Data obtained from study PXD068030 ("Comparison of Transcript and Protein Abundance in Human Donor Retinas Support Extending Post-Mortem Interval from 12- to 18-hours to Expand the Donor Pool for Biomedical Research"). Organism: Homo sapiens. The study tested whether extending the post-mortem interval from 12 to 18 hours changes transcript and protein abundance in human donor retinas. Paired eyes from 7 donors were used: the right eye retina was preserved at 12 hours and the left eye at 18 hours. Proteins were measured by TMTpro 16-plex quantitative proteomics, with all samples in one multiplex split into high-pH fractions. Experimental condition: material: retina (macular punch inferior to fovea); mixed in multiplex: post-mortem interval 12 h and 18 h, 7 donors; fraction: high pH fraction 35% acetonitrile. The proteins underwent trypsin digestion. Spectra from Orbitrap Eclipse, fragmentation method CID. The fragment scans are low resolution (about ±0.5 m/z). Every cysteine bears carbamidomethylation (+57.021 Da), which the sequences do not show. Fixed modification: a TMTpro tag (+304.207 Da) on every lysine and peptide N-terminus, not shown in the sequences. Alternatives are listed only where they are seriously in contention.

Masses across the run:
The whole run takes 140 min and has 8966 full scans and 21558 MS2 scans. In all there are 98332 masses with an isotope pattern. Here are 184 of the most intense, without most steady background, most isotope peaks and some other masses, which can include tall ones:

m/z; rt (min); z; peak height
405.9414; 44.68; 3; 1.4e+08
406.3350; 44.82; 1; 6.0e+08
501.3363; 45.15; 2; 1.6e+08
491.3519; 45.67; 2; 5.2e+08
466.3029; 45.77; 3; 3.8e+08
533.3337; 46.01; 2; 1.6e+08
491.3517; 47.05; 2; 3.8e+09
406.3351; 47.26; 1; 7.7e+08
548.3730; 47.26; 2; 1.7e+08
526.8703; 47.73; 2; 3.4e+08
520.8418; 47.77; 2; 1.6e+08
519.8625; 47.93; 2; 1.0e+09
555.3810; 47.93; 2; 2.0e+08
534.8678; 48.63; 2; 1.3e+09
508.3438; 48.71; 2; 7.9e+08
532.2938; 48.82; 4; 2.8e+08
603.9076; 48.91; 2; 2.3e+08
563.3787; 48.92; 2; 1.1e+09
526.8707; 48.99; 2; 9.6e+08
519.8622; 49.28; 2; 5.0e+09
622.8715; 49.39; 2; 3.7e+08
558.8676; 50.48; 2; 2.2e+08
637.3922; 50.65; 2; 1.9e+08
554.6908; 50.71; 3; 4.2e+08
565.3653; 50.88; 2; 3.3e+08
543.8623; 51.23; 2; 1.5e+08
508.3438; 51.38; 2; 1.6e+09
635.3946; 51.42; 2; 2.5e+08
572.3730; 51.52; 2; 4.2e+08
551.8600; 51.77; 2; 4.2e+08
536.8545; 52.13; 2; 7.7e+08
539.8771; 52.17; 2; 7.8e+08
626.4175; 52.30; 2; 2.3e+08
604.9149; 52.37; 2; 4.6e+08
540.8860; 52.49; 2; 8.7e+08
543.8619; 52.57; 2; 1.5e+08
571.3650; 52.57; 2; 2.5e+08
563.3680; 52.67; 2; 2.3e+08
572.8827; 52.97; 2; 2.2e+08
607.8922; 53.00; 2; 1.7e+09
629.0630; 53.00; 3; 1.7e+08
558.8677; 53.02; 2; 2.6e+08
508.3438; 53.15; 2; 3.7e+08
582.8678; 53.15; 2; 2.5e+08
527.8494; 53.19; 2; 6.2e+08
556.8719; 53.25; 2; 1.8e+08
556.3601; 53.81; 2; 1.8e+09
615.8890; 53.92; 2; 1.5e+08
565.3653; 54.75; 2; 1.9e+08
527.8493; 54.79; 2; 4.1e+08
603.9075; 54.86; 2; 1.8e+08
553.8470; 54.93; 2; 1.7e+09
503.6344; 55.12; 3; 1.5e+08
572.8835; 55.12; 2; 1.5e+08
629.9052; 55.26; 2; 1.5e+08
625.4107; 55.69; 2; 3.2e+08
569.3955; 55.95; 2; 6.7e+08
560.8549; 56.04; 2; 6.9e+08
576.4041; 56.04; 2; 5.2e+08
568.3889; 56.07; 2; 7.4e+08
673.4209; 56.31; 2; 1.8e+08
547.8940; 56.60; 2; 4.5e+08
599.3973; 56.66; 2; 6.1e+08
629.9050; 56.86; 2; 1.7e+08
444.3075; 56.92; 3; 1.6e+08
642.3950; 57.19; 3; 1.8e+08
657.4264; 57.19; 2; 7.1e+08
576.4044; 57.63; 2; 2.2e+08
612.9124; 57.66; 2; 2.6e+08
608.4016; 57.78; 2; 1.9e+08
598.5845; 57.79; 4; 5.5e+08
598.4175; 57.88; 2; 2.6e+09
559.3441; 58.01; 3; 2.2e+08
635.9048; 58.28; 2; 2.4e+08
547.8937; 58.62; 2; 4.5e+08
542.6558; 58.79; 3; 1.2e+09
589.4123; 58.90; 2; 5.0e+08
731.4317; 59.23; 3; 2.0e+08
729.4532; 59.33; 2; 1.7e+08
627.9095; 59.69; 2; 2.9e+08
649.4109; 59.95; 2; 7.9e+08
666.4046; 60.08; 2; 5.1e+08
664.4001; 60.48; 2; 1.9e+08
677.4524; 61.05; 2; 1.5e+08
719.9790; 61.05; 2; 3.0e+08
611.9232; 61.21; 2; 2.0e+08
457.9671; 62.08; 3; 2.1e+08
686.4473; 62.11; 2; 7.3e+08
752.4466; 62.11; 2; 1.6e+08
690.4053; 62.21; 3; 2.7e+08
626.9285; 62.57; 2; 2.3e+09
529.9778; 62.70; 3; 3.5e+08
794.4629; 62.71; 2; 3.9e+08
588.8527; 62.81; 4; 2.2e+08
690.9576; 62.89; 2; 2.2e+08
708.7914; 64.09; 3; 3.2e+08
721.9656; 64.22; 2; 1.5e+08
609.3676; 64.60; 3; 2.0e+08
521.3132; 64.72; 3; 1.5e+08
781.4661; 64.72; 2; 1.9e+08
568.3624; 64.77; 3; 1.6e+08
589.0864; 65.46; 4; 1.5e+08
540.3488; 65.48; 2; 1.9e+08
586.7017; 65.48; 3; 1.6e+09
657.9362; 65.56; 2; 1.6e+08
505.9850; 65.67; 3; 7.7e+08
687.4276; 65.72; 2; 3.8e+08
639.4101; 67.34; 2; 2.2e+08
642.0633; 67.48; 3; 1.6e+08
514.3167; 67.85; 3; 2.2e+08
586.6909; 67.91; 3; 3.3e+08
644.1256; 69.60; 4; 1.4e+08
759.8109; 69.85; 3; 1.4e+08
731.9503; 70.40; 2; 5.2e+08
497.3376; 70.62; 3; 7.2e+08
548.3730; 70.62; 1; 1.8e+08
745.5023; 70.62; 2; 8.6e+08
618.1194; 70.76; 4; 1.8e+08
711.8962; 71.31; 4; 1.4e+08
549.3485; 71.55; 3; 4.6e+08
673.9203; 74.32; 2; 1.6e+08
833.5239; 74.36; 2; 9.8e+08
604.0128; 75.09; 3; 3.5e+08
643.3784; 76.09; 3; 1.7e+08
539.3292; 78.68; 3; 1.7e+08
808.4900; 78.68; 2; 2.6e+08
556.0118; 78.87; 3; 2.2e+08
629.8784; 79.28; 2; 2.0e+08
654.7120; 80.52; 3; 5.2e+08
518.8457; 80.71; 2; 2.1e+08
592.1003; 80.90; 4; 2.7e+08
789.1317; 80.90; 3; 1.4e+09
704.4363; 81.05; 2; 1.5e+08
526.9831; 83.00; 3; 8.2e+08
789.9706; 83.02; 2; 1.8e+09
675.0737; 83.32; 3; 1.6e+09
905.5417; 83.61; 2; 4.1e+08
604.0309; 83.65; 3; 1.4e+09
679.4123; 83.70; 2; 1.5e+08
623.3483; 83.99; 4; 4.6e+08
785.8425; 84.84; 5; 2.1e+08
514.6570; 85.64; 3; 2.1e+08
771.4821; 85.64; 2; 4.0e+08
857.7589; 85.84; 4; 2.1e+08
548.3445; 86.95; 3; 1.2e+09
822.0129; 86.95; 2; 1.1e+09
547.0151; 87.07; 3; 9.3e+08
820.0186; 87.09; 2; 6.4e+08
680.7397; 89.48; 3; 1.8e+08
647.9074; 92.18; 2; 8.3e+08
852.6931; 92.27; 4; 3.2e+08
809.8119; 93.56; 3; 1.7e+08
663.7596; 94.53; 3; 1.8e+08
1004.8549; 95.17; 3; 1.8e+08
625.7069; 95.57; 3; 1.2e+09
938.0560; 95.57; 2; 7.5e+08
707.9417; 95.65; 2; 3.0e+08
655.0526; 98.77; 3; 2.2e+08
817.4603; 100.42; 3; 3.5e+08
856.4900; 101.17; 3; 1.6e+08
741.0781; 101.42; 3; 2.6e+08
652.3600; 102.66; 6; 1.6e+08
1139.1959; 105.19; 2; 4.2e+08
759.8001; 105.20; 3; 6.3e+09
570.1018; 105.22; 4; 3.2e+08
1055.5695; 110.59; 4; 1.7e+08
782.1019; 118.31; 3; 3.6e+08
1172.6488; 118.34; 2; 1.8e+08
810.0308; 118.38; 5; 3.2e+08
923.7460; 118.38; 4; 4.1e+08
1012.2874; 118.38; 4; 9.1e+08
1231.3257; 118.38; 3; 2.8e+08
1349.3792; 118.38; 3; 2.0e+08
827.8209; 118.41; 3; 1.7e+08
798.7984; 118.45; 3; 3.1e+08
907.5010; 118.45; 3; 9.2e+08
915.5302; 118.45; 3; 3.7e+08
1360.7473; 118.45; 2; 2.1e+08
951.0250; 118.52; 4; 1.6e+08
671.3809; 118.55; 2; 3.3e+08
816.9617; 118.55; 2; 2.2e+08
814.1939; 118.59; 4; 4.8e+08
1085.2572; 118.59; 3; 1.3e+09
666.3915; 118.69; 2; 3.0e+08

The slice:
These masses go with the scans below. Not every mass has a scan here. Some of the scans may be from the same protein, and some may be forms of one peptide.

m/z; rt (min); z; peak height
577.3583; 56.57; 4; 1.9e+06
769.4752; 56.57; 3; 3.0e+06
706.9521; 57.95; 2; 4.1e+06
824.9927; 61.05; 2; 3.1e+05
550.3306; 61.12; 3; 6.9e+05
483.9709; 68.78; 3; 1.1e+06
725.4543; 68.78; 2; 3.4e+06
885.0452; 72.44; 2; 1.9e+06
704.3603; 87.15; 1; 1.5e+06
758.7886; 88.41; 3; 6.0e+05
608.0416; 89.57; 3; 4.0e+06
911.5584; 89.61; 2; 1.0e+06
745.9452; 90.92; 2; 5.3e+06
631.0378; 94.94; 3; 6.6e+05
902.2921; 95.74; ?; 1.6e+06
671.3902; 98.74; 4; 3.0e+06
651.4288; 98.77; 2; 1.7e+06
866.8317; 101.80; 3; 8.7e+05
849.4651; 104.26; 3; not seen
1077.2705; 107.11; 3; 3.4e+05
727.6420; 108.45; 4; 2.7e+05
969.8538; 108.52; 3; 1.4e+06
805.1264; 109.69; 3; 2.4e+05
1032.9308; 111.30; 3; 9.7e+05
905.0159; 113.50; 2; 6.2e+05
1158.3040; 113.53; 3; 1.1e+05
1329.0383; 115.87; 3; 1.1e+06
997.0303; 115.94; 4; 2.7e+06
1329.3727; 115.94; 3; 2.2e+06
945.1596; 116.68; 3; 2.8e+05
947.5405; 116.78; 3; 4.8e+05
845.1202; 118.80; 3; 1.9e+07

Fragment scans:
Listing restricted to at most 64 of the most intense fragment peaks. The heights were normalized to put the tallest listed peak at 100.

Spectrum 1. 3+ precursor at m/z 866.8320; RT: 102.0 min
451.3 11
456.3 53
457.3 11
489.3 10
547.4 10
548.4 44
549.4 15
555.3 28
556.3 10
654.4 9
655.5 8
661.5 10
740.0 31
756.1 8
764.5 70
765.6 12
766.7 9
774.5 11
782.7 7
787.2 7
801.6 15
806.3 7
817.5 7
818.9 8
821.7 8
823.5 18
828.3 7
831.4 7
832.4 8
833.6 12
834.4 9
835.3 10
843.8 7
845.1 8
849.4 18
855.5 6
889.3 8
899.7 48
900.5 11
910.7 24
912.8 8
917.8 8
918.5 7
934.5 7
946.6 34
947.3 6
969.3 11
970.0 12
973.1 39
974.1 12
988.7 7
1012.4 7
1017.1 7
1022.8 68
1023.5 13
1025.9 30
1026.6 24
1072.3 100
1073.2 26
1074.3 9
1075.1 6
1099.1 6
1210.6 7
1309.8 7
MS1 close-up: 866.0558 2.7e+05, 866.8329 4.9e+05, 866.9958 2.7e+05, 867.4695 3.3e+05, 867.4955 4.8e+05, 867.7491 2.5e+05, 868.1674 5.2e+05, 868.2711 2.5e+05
Candidates: {"ALPGNPVSAVVTCNLFVVPALR": "90%"}
Fragment annotation: 456.3 y4, 457.3 y4+i, 489.3 b2, 555.3 y5, 556.3 y5+i, 654.4 y6, 801.6 y7, 823.5 y15^2, 899.7 b15^2, 973.1 b16^2, 1022.8 b17^2, 1023.5 b8-NH3, 1072.3 b18^2, 1210.6 b10, 1309.8 b11

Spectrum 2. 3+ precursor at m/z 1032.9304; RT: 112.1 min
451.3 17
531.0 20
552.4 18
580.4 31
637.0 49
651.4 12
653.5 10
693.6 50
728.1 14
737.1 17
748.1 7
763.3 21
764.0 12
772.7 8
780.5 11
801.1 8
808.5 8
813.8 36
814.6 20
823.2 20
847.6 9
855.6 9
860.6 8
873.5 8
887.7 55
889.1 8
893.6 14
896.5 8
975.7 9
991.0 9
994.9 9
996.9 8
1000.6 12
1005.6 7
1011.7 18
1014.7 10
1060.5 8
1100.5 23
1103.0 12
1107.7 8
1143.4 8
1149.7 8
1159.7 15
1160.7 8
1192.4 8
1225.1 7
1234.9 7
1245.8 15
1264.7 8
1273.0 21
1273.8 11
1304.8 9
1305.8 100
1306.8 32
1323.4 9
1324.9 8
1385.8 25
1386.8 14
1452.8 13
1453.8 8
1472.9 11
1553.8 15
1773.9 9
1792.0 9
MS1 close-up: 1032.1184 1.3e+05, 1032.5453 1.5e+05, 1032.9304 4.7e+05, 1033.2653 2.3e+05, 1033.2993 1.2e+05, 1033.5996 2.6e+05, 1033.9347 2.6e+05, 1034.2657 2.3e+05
Candidates: {"LNTSIQVVLLSATM[Oxidation]PTDVLEVTK": "99%"}
Fragment annotation: 451.3 y1, 531.0 b7^2, 552.4 y2, 580.4 b8^2, 637.0 b9^2, 651.4 y3, 653.5 y9^2, 693.6 b10^2, 728.1 b11-H2O^2, 737.1 b11^2, 772.7 b12^2, 780.5 y4, 813.8 b13-H2O^2, 823.2 b13^2, 847.6 y13-H2O^2, 887.7 b14-H2O^2, 893.6 y5, 896.5 b14^2, 975.7 y6-NH3, 1060.5 b7, 1103.0 b18^2, 1107.7 y7, 1159.7 b8, 1160.7 b8+i, 1305.8 y9, 1306.8 y9+i, 1385.8 b10, 1386.8 b10+i, 1452.8 y10, 1453.8 y10+i, 1472.9 b11, 1553.8 y11, 1792.0 b14

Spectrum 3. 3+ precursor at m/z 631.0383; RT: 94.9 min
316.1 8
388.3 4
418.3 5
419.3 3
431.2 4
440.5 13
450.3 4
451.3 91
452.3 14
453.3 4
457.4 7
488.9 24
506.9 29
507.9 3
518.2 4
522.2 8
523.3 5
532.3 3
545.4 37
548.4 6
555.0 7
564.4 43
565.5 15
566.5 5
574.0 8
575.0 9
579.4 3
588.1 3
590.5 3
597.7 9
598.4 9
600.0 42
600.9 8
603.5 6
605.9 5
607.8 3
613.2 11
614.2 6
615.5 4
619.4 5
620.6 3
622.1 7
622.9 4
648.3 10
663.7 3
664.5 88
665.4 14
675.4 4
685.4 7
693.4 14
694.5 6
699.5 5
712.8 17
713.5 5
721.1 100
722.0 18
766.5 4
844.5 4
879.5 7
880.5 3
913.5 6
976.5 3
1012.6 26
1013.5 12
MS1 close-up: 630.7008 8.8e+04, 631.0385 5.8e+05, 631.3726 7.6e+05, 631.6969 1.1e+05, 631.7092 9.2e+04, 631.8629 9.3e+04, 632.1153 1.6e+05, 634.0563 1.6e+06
Candidates: {"QSVFFVWELK": "99%"}
Fragment annotation: 440.5 y4^2, 451.3 y1, 452.3 y1+i, 506.9 b6^2, 564.4 y2, 565.5 y2+i, 600.0 b7^2, 619.4 b3, 664.5 b8^2, 693.4 y3, 694.5 y3+i, 721.1 b9^2, 766.5 b4, 879.5 y4, 880.5 y4+i, 913.5 b5, 1012.6 b6, 1013.5 b6+i

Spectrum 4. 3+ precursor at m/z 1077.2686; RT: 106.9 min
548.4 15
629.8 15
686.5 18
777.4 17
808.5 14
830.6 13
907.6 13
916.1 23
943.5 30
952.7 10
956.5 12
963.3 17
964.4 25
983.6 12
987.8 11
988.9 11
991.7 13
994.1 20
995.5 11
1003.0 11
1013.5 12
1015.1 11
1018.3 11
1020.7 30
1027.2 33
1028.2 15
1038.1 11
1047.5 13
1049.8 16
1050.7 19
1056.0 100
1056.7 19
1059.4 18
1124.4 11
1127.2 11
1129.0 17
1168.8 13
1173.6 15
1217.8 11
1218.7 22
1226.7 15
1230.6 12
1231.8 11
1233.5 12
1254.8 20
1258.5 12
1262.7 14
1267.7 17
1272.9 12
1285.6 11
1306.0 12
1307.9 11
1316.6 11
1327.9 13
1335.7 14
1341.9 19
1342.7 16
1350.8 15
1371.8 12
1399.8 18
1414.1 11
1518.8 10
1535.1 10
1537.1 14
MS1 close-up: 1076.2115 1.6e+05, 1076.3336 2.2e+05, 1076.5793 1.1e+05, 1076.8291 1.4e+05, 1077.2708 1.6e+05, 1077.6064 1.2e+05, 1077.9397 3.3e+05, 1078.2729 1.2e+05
Candidates: {"VSEPLLWELFLQAGPVVNTHM[Oxidation]PK": "99%"}
Fragment annotation: 548.4 y2, 830.6 b5, 916.1 b13^2, 943.5 b6, 1047.5 y6, 1306.0 y20^2, 1341.9 b21^2, 1371.8 b9, 1399.8 y10, 1414.1 y22^2, 1518.8 b10

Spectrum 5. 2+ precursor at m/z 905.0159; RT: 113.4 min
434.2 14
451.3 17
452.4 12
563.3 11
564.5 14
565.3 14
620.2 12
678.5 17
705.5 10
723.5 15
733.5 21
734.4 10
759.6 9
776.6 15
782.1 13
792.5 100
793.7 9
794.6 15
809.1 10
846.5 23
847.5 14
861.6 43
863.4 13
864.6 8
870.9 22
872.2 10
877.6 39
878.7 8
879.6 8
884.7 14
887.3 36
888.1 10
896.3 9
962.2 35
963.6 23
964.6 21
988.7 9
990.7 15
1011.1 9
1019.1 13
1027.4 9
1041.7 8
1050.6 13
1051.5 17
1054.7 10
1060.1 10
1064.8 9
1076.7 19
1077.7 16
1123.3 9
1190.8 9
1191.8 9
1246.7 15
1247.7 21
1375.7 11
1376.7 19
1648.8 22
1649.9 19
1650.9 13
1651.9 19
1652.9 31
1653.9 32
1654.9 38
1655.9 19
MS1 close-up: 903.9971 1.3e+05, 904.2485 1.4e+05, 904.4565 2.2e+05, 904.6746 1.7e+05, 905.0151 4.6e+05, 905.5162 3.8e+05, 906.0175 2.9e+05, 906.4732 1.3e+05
Candidates: {"EEGILGFFAGLVPR": "90%"}
Fragment annotation: 434.2 b1, 563.3 b2, 620.2 b3, 705.5 a4, 733.5 b4, 734.4 b4+i, 759.6 y7, 846.5 b5, 847.5 b5+i, 896.3 p-H2O^2, 963.6 y9, 1050.6 b7, 1076.7 y10, 1077.7 y10+i, 1246.7 y12, 1375.7 y13

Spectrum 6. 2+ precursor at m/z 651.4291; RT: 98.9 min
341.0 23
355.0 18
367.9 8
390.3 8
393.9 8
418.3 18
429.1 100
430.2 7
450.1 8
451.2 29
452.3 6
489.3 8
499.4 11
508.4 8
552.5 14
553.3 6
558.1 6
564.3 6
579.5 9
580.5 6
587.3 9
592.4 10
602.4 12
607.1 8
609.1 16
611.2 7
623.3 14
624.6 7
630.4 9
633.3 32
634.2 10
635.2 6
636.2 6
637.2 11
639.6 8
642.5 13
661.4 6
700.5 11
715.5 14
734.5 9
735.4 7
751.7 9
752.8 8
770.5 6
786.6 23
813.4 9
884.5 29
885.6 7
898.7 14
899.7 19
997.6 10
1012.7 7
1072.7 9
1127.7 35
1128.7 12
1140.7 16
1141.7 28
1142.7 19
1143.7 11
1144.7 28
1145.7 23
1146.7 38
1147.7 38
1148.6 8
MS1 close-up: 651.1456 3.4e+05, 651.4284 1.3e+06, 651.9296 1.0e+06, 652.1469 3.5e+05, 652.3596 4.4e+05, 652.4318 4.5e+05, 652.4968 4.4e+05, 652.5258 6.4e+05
Candidates: {"LALLALLDR": "99%"}
Fragment annotation: 390.3 a1, 418.3 b1, 489.3 b2, 587.3 y5, 602.4 b3, 642.5 p-H2O^2, 700.5 y6, 715.5 b4, 786.6 b5, 813.4 y7, 884.5 y8, 885.6 y8+i, 899.7 b6, 1012.7 b7, 1127.7 b8, 1128.7 b8+i

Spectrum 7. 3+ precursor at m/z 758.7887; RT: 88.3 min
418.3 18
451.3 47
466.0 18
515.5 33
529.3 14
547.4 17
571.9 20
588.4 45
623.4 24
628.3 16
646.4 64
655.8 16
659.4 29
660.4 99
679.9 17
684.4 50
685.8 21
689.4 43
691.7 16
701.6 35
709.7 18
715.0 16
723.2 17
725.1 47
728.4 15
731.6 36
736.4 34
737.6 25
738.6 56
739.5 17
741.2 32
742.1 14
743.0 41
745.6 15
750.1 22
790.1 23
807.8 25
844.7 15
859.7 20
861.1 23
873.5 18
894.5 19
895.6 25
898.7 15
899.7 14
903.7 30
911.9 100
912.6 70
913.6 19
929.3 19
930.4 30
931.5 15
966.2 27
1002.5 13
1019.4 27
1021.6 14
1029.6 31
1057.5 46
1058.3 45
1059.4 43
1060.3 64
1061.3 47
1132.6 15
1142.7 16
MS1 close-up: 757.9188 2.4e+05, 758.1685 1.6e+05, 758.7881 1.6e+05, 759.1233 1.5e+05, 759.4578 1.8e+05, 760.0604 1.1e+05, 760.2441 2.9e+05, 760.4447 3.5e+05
Candidates: {"LLQVDGVILCGLTHK": "99%"}
Fragment annotation: 418.3 b1, 451.3 y1, 515.5 b7^2, 571.9 b8^2, 588.4 y2, 623.4 y8^2, 659.4 b3, 689.4 y3, 701.6 y10^2, 873.5 b5, 912.6 b14^2, 929.3 y14^2, 930.4 b6, 931.5 b6+i, 1002.5 y6-NH3, 1019.4 y6, 1029.6 b7, 1132.6 y7, 1142.7 b8

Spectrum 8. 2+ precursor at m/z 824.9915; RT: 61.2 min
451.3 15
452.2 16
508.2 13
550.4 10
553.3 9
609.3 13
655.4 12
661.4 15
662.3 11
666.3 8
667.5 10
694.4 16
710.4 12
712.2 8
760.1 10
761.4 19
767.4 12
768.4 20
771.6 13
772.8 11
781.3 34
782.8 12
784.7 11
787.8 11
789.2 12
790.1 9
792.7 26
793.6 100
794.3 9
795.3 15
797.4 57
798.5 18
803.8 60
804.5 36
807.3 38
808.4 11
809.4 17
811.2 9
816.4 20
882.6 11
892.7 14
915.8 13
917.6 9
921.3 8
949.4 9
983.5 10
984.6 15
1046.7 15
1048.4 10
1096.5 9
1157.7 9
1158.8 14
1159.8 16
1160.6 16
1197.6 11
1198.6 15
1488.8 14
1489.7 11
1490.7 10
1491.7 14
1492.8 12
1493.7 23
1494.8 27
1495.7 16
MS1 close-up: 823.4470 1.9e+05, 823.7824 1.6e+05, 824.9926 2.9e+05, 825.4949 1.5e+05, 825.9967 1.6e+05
Candidates: {"FTITSSVTGK": "90%"}
Fragment annotation: 451.3 y1, 452.2 b1, 508.2 y2, 553.3 b2, 609.3 y3, 666.3 b3, 767.4 b4, 795.3 y5, 882.6 y6, 983.5 y7, 1096.5 y8, 1197.6 y9, 1198.6 b9

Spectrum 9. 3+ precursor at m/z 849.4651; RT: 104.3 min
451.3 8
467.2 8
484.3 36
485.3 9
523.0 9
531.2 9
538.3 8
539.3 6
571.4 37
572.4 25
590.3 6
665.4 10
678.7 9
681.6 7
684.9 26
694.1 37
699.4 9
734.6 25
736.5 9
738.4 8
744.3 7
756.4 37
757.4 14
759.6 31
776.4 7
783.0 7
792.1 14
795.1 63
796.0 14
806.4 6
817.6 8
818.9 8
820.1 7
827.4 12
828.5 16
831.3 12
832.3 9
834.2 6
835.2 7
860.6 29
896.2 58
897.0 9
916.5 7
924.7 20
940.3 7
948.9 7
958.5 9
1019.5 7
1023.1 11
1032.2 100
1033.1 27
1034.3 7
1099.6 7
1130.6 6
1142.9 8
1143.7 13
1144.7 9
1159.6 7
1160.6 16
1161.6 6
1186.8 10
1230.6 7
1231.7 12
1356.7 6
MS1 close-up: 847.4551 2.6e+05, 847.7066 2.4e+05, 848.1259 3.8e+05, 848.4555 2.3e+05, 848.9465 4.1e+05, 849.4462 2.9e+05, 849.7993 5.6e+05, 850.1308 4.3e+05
Candidates: {"LALAASAAAVDAGMAMAGQSPVLR": "90%"}
Fragment annotation: 484.3 y4, 485.3 y4+i, 523.0 b9^2, 571.4 y5, 665.4 b12^2, 684.9 b13-H2O^2, 694.1 b13^2, 699.4 y6, 738.4 y7-H2O, 756.4 y7, 757.4 y7+i, 759.6 b14^2, 795.1 b15^2, 827.4 y8, 860.6 b16^2, 896.2 b17^2, 924.7 b18^2, 958.5 y9, 1023.1 b20-H2O^2, 1032.2 b20^2, 1130.6 b22^2, 1143.7 b10, 1144.7 b10+i, 1160.6 y11, 1161.6 y11+i, 1186.8 b23^2

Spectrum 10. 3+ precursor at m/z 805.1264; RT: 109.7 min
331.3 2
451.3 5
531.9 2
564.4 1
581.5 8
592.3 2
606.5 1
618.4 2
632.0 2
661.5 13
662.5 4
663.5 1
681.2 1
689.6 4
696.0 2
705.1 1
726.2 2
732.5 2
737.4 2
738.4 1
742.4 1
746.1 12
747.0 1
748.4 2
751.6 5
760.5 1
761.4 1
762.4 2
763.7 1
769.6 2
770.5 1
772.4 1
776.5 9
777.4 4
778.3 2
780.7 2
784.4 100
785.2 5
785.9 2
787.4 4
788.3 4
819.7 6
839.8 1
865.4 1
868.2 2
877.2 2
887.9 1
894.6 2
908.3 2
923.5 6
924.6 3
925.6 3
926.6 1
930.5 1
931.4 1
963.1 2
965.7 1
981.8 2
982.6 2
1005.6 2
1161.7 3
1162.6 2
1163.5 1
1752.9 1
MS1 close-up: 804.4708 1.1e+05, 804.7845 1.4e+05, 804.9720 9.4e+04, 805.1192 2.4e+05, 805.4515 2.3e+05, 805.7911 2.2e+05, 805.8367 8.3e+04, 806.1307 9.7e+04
Candidates: {"SILNSWGVTDLFDPLK": "99%"}
Fragment annotation: 451.3 y1, 531.9 b7^2, 581.5 b8^2, 632.0 b9^2, 661.5 y3, 662.5 y3+i, 689.6 b10^2, 732.5 b4, 746.1 b11^2, 776.5 y4, 777.4 y4+i, 877.2 b13^2, 923.5 y5, 924.6 y5+i, 1005.6 b6, 1161.7 b8, 1162.6 b8+i, 1752.9 b13

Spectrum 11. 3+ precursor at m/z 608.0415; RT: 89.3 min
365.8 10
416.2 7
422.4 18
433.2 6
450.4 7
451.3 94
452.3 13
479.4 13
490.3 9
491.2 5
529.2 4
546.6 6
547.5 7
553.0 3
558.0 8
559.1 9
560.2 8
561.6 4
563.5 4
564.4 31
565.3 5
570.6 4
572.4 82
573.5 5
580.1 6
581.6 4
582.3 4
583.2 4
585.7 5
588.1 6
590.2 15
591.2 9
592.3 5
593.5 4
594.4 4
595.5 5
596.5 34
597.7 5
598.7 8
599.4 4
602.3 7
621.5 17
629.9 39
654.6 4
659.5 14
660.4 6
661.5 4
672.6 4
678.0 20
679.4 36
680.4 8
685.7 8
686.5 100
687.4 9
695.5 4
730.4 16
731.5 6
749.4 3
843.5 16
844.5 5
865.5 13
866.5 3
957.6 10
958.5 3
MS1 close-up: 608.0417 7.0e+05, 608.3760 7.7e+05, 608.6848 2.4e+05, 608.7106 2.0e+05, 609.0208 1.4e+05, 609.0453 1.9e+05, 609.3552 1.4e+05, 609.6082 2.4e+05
Candidates: {"ALAVALNWDIK": "99%"}
Fragment annotation: 365.8 b5^2, 422.4 b6^2, 451.3 y1, 452.3 y1+i, 479.4 b7^2, 490.3 y5^2, 564.4 y2, 565.3 y2+i, 572.4 b8^2, 629.9 b9^2, 659.5 b4, 660.4 b4+i, 679.4 y3, 680.4 y3+i, 686.5 b10^2, 730.4 b5, 731.5 b5+i, 843.5 b6, 844.5 b6+i, 865.5 y4, 866.5 y4+i, 957.6 b7, 958.5 b7+i

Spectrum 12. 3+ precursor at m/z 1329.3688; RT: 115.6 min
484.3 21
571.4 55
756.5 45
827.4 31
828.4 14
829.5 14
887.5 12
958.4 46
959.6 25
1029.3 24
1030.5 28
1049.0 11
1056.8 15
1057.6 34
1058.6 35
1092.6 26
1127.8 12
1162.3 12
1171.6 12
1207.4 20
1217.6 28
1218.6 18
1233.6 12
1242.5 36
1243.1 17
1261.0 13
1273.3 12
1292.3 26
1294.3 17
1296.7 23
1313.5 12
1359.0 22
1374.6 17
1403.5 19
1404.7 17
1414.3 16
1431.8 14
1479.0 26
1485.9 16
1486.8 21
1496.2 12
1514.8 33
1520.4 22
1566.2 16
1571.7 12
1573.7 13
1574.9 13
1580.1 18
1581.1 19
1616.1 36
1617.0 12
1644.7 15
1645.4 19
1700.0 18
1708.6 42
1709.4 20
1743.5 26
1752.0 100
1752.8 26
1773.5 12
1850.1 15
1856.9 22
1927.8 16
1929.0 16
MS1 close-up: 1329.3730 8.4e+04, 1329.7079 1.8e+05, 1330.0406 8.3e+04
Candidates: {"AQAALQ[Deamidated]AVNSVQSGNLALAASAAAVDAGMAMAGQSPVLR": "25%", "AQAALQAVN[Deamidated]SVQSGNLALAASAAAVDAGMAMAGQSPVLR": "20%", "AQ[Deamidated]AALQAVNSVQSGNLALAASAAAVDAGMAMAGQSPVLR": "20%", "AQAALQAVNSVQSGN[Deamidated]LALAASAAAVDAGMAMAGQSPVLR": "10%", "something unlisted": "25%"}
The peaks do not settle the modification site.
Fragment annotation, assuming the first: 484.3 y4, 571.4 y5, 756.5 y7, 827.4 y8, 828.4 y8+i, 958.4 y9, 1058.6 b8, 1092.6 b20^2, 1171.6 b22^2, 1207.4 b23^2 or y26^2, 1217.6 y12, 1218.6 y12+i, 1242.5 b24^2, 1292.3 b25^2, 1486.8 b12, 1573.7 y16, 1574.9 y16+i, 1616.1 b32^2, 1644.7 y17 or b33^2, 1708.6 b34^2, 1752.0 b35^2, 1850.1 b37^2, 1856.9 y20-NH3

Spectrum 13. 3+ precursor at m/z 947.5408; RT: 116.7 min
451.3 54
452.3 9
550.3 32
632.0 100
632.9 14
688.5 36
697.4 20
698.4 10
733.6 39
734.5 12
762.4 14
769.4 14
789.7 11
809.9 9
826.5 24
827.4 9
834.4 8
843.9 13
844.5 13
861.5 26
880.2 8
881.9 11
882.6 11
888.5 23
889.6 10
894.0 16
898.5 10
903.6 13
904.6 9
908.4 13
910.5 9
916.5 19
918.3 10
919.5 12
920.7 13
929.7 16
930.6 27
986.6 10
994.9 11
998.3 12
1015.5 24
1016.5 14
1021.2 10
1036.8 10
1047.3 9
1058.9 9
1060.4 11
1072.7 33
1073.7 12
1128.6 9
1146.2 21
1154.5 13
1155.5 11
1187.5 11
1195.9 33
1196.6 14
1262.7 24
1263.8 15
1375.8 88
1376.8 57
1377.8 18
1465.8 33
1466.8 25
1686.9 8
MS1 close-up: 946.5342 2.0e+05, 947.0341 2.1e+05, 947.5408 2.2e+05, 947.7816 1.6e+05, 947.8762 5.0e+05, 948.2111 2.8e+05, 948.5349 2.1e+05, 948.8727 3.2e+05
Candidates: {"QLQDVFNLLPDVSLQEFVK": "99%"}
Fragment annotation: 451.3 y1, 452.3 y1+i, 550.3 y2, 632.0 b8^2, 688.5 b9^2, 697.4 y3, 698.4 y3+i, 733.6 y10^2, 826.5 y4, 827.4 y4+i, 843.9 b12^2, 888.5 b5, 889.6 b5+i, 903.6 y13^2, 1072.7 b16^2, 1146.2 b17^2, 1195.9 b18^2, 1262.7 b8, 1263.8 b8+i, 1375.8 b9, 1376.8 b9+i, 1465.8 y10, 1466.8 y10+i, 1686.9 b12

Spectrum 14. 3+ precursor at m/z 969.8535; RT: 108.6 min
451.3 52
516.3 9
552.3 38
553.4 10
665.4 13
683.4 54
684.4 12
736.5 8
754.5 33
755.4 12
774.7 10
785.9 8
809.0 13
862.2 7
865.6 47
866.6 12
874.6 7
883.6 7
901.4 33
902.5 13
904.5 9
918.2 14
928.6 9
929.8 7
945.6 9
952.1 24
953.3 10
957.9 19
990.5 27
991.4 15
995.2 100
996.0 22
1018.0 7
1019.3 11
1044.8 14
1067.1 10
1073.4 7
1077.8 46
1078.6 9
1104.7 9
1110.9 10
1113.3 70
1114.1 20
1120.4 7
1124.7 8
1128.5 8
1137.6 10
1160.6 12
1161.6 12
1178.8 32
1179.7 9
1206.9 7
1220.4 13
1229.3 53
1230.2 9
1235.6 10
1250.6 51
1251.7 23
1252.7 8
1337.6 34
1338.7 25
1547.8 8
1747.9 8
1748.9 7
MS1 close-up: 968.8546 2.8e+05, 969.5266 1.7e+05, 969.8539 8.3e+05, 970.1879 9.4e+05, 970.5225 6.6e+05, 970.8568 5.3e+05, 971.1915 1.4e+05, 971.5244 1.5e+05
Candidates: {"NDNDNIFLSPLSISTAFAMTK": "99%"}
Fragment annotation: 451.3 y1, 516.3 b2-H2O, 552.3 y2, 553.4 y2+i, 665.4 y3-H2O, 683.4 y3, 684.4 y3+i, 736.5 y4-H2O, 754.5 y4, 755.4 y4+i, 774.7 b11^2, 785.9 y12^2, 809.0 b12-H2O^2, 865.6 b13-H2O^2, 874.6 b13^2, 883.6 y5-H2O, 901.4 y5, 902.5 y5+i, 918.2 b14^2, 990.5 b6, 991.4 b6+i, 995.2 b16-H2O^2, 1077.8 b17^2, 1113.3 b18^2, 1120.4 b7-NH3, 1137.6 b7, 1160.6 y8, 1178.8 b19^2, 1220.4 b20-H2O^2, 1229.3 b20^2, 1250.6 b8, 1251.7 b8+i, 1337.6 b9, 1338.7 b9+i, 1547.8 b11, 1747.9 b13, 1748.9 b13+i

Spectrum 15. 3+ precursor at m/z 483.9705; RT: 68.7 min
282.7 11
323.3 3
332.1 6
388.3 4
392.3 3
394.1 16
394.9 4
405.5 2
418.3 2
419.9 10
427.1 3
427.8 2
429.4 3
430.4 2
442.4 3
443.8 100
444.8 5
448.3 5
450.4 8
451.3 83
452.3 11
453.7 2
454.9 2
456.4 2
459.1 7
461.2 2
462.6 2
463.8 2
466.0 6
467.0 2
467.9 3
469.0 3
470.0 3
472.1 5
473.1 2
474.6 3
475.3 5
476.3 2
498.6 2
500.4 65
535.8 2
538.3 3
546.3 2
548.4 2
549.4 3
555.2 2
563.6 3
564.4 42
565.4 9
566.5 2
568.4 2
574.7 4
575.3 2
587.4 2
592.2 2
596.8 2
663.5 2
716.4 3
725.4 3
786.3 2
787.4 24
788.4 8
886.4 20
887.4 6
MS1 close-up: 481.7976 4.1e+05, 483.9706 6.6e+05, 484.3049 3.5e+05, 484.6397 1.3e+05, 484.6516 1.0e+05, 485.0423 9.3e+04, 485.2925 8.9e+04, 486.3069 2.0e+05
Candidates: {"TFYAVLK": "90%"}
Fragment annotation: 282.7 y2^2, 394.1 b4^2, 443.8 b5^2, 451.3 y1, 452.3 y1+i, 500.4 b6^2, 564.4 y2, 565.4 y2+i, 663.5 y3, 716.4 b3, 787.4 b4, 788.4 b4+i, 886.4 b5, 887.4 b5+i

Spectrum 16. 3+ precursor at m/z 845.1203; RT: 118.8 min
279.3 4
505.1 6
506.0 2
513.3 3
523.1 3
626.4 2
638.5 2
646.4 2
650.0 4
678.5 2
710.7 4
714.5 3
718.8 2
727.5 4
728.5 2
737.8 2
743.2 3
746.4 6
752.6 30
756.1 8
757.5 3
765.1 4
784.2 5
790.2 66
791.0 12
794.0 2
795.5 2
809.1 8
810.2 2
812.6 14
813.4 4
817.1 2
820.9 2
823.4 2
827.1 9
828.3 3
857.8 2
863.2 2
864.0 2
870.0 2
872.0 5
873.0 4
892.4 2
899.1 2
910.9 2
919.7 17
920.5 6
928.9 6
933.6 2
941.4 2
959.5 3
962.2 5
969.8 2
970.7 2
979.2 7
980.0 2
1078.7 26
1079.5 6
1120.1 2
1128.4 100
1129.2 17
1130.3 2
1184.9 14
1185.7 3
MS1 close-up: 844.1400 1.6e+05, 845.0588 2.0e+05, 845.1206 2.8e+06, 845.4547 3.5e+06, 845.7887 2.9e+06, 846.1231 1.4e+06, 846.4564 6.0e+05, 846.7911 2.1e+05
Candidates: {"LDTLCDLYETLTITQAVIF": "60%", "something unlisted": "40%"}
Fragment annotation: 279.3 y2, 678.5 y6, 714.5 b9^2, 756.1 b10-H2O^2, 765.1 b10^2, 812.6 b11-H2O^2, 872.0 b12^2, 919.7 b13-H2O^2, 979.2 b14^2, 1078.7 b16^2, 1128.4 b17^2, 1184.9 b18^2

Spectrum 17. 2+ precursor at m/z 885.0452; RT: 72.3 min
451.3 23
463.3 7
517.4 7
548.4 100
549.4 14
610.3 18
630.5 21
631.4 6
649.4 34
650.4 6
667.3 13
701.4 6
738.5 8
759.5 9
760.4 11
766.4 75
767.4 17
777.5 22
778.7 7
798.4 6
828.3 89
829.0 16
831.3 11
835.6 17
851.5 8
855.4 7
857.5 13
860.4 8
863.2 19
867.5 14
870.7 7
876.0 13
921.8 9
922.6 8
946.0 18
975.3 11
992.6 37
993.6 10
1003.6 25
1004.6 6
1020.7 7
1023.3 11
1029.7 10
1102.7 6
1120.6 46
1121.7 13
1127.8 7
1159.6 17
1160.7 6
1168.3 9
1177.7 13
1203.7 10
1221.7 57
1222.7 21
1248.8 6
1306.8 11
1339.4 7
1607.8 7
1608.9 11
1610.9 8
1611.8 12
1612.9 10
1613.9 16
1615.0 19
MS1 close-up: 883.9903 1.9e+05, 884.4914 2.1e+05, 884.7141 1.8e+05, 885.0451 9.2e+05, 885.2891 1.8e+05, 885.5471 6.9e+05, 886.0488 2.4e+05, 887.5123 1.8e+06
Candidates: {"SAFGVILQTPK": "99%"}
Fragment annotation: 451.3 y1, 463.3 b2, 548.4 y2, 549.4 y2+i, 610.3 b3, 649.4 y3, 650.4 y3+i, 667.3 b4, 738.5 a5, 759.5 y4-H2O, 760.4 y4-NH3, 766.4 b5, 767.4 b5+i, 777.5 y4, 778.7 y4+i, 851.5 a6, 876.0 p-H2O^2, 992.6 b7, 993.6 b7+i, 1003.6 y6, 1004.6 y6+i, 1120.6 b8, 1121.7 b8+i, 1159.6 y8, 1160.7 y8+i, 1203.7 b9-H2O, 1221.7 b9, 1222.7 b9+i, 1306.8 y9

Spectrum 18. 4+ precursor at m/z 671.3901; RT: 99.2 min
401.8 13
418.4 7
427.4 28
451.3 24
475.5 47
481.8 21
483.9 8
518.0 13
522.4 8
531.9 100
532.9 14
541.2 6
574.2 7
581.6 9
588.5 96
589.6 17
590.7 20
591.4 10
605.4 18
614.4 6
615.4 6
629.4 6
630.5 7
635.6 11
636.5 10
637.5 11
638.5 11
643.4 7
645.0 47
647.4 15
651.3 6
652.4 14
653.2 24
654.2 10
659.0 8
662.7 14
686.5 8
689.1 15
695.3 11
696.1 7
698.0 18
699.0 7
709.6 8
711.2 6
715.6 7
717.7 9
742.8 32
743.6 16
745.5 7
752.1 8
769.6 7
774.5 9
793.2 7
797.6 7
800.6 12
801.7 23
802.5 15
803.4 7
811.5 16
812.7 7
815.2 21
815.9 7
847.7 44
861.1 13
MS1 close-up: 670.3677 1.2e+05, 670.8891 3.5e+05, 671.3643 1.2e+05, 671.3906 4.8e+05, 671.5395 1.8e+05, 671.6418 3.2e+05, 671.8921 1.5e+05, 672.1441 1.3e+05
Candidates: {"IFSPNVVNLTLVDLPGM[Oxidation]TK": "98%"}
Fragment annotation: 418.4 b1, 451.3 y1, 588.5 b8^2, 645.0 b9^2, 647.4 y9^2, 652.4 b3, 698.0 y10^2, 742.8 b11-H2O^2, 752.1 b11^2, 801.7 b12^2, 811.5 y12^2, 861.1 y13^2

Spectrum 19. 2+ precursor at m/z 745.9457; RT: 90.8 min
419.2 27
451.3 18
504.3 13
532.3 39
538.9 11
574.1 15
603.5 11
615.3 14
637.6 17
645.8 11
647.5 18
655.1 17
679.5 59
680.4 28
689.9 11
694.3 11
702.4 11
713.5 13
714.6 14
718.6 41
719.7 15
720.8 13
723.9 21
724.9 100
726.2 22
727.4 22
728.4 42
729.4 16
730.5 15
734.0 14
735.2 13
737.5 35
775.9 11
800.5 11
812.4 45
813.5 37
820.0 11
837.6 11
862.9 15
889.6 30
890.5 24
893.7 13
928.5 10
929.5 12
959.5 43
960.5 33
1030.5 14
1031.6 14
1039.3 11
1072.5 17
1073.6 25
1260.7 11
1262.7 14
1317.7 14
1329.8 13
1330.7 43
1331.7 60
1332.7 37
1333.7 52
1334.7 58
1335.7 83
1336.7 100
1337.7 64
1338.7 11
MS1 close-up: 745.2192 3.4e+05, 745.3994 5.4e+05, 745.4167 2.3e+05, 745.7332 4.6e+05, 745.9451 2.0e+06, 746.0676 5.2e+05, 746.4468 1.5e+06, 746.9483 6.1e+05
Candidates: {"NIFPIWALGR": "45%", "something unlisted": "55%"}
Fragment annotation: 419.2 b1, 504.3 a2, 532.3 b2, 679.5 b3, 680.4 b3+i, 812.4 y7, 889.6 b5, 959.5 y8, 960.5 y8+i, 1072.5 y9

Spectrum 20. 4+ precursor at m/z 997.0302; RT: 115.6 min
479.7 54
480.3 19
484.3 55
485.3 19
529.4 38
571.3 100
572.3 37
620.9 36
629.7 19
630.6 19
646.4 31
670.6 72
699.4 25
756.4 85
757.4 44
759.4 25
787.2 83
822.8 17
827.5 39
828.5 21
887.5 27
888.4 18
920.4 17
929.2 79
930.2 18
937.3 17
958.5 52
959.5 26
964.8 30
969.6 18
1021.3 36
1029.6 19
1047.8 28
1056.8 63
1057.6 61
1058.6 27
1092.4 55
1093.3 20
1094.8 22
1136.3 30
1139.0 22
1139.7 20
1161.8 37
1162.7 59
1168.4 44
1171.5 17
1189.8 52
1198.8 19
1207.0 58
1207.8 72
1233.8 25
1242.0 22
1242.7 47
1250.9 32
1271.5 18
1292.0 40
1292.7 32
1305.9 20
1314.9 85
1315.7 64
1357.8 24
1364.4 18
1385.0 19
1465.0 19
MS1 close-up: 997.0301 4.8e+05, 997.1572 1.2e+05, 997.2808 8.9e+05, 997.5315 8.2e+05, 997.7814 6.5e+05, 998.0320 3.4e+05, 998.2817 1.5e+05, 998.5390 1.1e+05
Relative to scan 9, the neutral mass is about 1438.72 Da heavier. The peaks in common include scan 9's y4, y5, y6, y7, y8 and y9. Moved by the same mass, divided by the ion's charge: that scan's b12^2 to 1385.0 (b27^2 here).
Candidates: {"AQAALQAVNSVQSGNLALAASAAAVDAGMAMAGQSPVLR": "99%"}
Fragment annotation: 484.3 y4, 485.3 y4+i, 571.3 y5, 572.3 y5+i, 646.4 b4, 699.4 y6, 756.4 y7, 757.4 y7+i, 759.4 b5, 827.5 y8, 828.5 y8+i, 887.5 b6, 888.4 b6+i, 937.3 y20^2, 958.5 y9, 959.5 y9+i, 1029.6 y10, 1047.8 b19-H2O^2, 1056.8 b19^2, 1092.4 b20^2, 1171.5 b22^2 or b9, 1207.0 b23^2 or y26^2, 1250.9 y27^2, 1292.0 b25^2, 1305.9 y28-H2O^2, 1314.9 y28^2, 1357.8 b11, 1364.4 y29^2, 1385.0 b27^2, 1465.0 y31^2

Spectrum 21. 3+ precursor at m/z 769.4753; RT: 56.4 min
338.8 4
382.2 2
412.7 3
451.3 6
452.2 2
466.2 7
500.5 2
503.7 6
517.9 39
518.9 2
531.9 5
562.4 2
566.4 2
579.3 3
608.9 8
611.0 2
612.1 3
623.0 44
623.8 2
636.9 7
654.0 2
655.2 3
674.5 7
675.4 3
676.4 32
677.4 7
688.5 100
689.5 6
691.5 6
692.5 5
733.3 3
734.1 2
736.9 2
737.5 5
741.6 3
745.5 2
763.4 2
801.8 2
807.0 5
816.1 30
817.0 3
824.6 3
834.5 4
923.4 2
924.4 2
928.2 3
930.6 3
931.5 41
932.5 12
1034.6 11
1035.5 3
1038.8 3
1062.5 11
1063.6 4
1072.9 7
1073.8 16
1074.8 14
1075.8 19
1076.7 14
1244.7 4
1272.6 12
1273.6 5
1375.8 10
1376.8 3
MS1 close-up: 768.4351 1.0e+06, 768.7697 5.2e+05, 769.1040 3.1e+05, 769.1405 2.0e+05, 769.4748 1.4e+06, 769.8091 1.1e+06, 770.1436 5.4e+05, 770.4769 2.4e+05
Candidates: {"SKPIPIMPASPQK": "99%"}
Fragment annotation: 338.8 y3^2, 382.2 y4^2, 412.7 b2^2, 451.3 y1, 452.2 y1+i, 466.2 y6^2, 517.9 b4^2, 531.9 y7^2, 566.4 b5^2, 579.3 y2, 623.0 b6^2, 636.9 y9^2, 676.4 y3, 677.4 y3+i, 688.5 b7^2, 736.9 b8^2, 745.5 y4-H2O, 816.1 b10^2, 824.6 b2, 834.5 y5, 931.5 y6, 932.5 y6+i, 1034.6 b4, 1035.5 b4+i, 1062.5 y7, 1063.6 y7+i, 1244.7 b6, 1272.6 y9, 1273.6 y9+i, 1375.8 b7, 1376.8 b7+i

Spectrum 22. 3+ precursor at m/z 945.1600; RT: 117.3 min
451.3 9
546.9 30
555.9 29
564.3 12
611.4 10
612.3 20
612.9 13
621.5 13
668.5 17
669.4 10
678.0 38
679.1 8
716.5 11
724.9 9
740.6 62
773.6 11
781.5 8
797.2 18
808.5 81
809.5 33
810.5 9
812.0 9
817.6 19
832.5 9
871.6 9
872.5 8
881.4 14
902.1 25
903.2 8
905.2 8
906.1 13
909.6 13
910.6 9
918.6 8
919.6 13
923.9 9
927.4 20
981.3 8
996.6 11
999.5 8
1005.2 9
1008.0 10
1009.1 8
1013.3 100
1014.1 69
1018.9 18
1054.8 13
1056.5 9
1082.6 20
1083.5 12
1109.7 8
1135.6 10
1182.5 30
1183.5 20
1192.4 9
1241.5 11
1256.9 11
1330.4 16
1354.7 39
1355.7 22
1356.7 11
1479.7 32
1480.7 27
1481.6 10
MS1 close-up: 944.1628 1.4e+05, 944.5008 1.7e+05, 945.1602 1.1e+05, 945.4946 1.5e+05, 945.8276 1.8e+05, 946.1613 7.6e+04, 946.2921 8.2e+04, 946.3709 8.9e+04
Candidates: {"TYVLQNSMLPSIWDM[Oxidation]GLELFR": "99%"}
Fragment annotation: 564.3 y4, 668.5 b3, 678.0 b9^2, 740.6 y12^2, 781.5 b4, 817.6 b12-H2O^2, 881.4 y7, 906.1 y15^2, 909.6 b5, 910.6 b5+i, 919.6 b13^2, 996.6 y8, 1135.6 b17^2, 1182.5 y9, 1183.5 y9+i, 1241.5 b8, 1256.9 b19^2, 1330.4 b20^2, 1354.7 b9, 1355.7 b9+i, 1479.7 y12, 1480.7 y12+i

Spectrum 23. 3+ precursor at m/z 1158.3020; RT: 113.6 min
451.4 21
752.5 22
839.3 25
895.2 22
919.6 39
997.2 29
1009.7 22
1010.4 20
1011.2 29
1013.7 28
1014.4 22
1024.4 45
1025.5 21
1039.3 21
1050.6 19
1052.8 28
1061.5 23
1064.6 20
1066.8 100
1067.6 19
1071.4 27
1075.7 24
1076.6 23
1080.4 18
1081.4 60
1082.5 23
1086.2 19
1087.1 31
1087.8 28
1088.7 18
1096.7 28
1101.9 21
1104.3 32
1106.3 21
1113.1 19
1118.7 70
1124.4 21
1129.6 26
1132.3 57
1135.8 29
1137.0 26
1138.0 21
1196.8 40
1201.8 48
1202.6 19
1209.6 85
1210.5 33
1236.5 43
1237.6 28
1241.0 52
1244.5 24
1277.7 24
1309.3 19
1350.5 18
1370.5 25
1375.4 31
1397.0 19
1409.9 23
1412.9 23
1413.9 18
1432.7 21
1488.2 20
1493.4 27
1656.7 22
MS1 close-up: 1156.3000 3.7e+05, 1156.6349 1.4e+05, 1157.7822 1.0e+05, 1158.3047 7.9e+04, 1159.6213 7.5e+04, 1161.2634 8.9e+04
Candidates: {"MLVTAVGVNSQTGIIFTLLGAGGEEEEK as its M+1 isotope": "50%", "MLVTAVGVN[Deamidated]SQTGIIFTLLGAGGEEEEK": "30%", "MLVTAVGVNSQ[Deamidated]TGIIFTLLGAGGEEEEK": "5%"}
Either deamidation, or the instrument picked a heavier isotope.
Fragment annotation, assuming the first: 451.4 y1, 895.2 b15^2, 919.6 b6, 1024.4 y6, 1025.5 y6+i, 1066.8 b18-H2O^2, 1075.7 b8 or b18^2, 1081.4 y7, 1082.5 y7+i, 1132.3 b19^2, 1209.6 y9, 1210.5 y9+i, 1412.9 y25^2

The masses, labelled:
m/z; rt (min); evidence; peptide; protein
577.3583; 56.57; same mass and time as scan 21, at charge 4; SKPIPIMPASPQK; DNM1L
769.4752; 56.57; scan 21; SKPIPIMPASPQK; DNM1L
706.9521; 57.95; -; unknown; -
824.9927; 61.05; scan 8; FTITSSVTGK; FRMPD2
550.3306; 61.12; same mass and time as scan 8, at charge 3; FTITSSVTGK; FRMPD2
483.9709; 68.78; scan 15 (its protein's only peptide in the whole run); TFYAVLK; PSD3 (rests on one peptide)
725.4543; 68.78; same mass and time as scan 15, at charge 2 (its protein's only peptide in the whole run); TFYAVLK; PSD3 (rests on one peptide)
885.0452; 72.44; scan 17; SAFGVILQTPK; SF3B4
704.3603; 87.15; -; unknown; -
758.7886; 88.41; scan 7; LLQVDGVILCGLTHK; FRMPD2 (or a close relative)
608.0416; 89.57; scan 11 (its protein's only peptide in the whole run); ALAVALNWDIK; DFFA (rests on one peptide)
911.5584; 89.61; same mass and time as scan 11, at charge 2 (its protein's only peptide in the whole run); ALAVALNWDIK; DFFA (rests on one peptide)
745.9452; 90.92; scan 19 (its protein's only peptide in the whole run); NIFPIWALGR (only a guess); LSS, if the peptide is right (rests on one peptide)
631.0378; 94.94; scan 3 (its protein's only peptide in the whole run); QSVFFVWELK; TRAPPC10 (rests on one peptide)
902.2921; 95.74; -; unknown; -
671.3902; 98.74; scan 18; IFSPNVVNLTLVDLPGM[Oxidation]TK; DNM1L
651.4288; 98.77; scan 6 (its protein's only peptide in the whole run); LALLALLDR; PCNX3 (rests on one peptide)
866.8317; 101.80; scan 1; ALPGNPVSAVVTCNLFVVPALR; GPHN
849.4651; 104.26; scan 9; LALAASAAAVDAGMAMAGQSPVLR; PTBP1
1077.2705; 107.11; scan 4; VSEPLLWELFLQAGPVVNTHM[Oxidation]PK; SF3B4
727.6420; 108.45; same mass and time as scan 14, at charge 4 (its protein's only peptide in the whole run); NDNDNIFLSPLSISTAFAMTK; SERPINC1 (rests on one peptide)
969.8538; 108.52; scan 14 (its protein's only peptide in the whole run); NDNDNIFLSPLSISTAFAMTK; SERPINC1 (rests on one peptide)
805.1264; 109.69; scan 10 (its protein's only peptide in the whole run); SILNSWGVTDLFDPLK; SERPINE3 (rests on one peptide)
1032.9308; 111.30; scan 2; LNTSIQVVLLSATM[Oxidation]PTDVLEVTK; EIF4A2
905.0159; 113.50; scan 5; EEGILGFFAGLVPR; MTCH2
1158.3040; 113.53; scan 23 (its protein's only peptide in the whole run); MLVTAVGVNSQTGIIFTLLGAGGEEEEK as its M+1 isotope (uncertain); ATP2B2 (rests on one peptide)
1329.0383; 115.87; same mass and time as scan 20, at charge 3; AQAALQAVNSVQSGNLALAASAAAVDAGMAMAGQSPVLR; PTBP1
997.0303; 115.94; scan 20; AQAALQAVNSVQSGNLALAASAAAVDAGMAMAGQSPVLR; PTBP1
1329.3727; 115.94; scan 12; AQAALQ[Deamidated]AVNSVQSGNLALAASAAAVDAGMAMAGQSPVLR (only a guess); PTBP1, if the peptide is right
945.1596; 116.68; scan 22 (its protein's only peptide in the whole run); TYVLQNSMLPSIWDM[Oxidation]GLELFR; CUL4B (rests on one peptide)
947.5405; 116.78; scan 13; QLQDVFNLLPDVSLQEFVK; PSMD7
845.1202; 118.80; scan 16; LDTLCDLYETLTITQAVIF (uncertain); EIF4A2 (or a close relative), if the peptide is right

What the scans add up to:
- Scans 4 and 17: 2 peptides of Splicing factor 3B subunit 4 (SF3B4, Q15427). These scans cover residues 24-46 and 121-131 of its 424 residues.
- Scans 7 and 8: 2 peptides of FERM and PDZ domain-containing protein 2 (FRMPD2, Q68DX3). These scans cover residues 603-612 and 1000-1014 of its 1309 residues. 1 of the peptides could also come from a close relative.
- Scans 9 and 20: 2 peptides of Polypyrimidine tract-binding protein 1 (PTBP1, P26599). These scans cover residues 147-185 of its 557 residues. Scan 12 may belong here too.
- Scans 18 and 21: 2 peptides of Dynamin-1-like protein (DNM1L, O00429). These scans cover residues 134-152 and 607-619 of its 736 residues.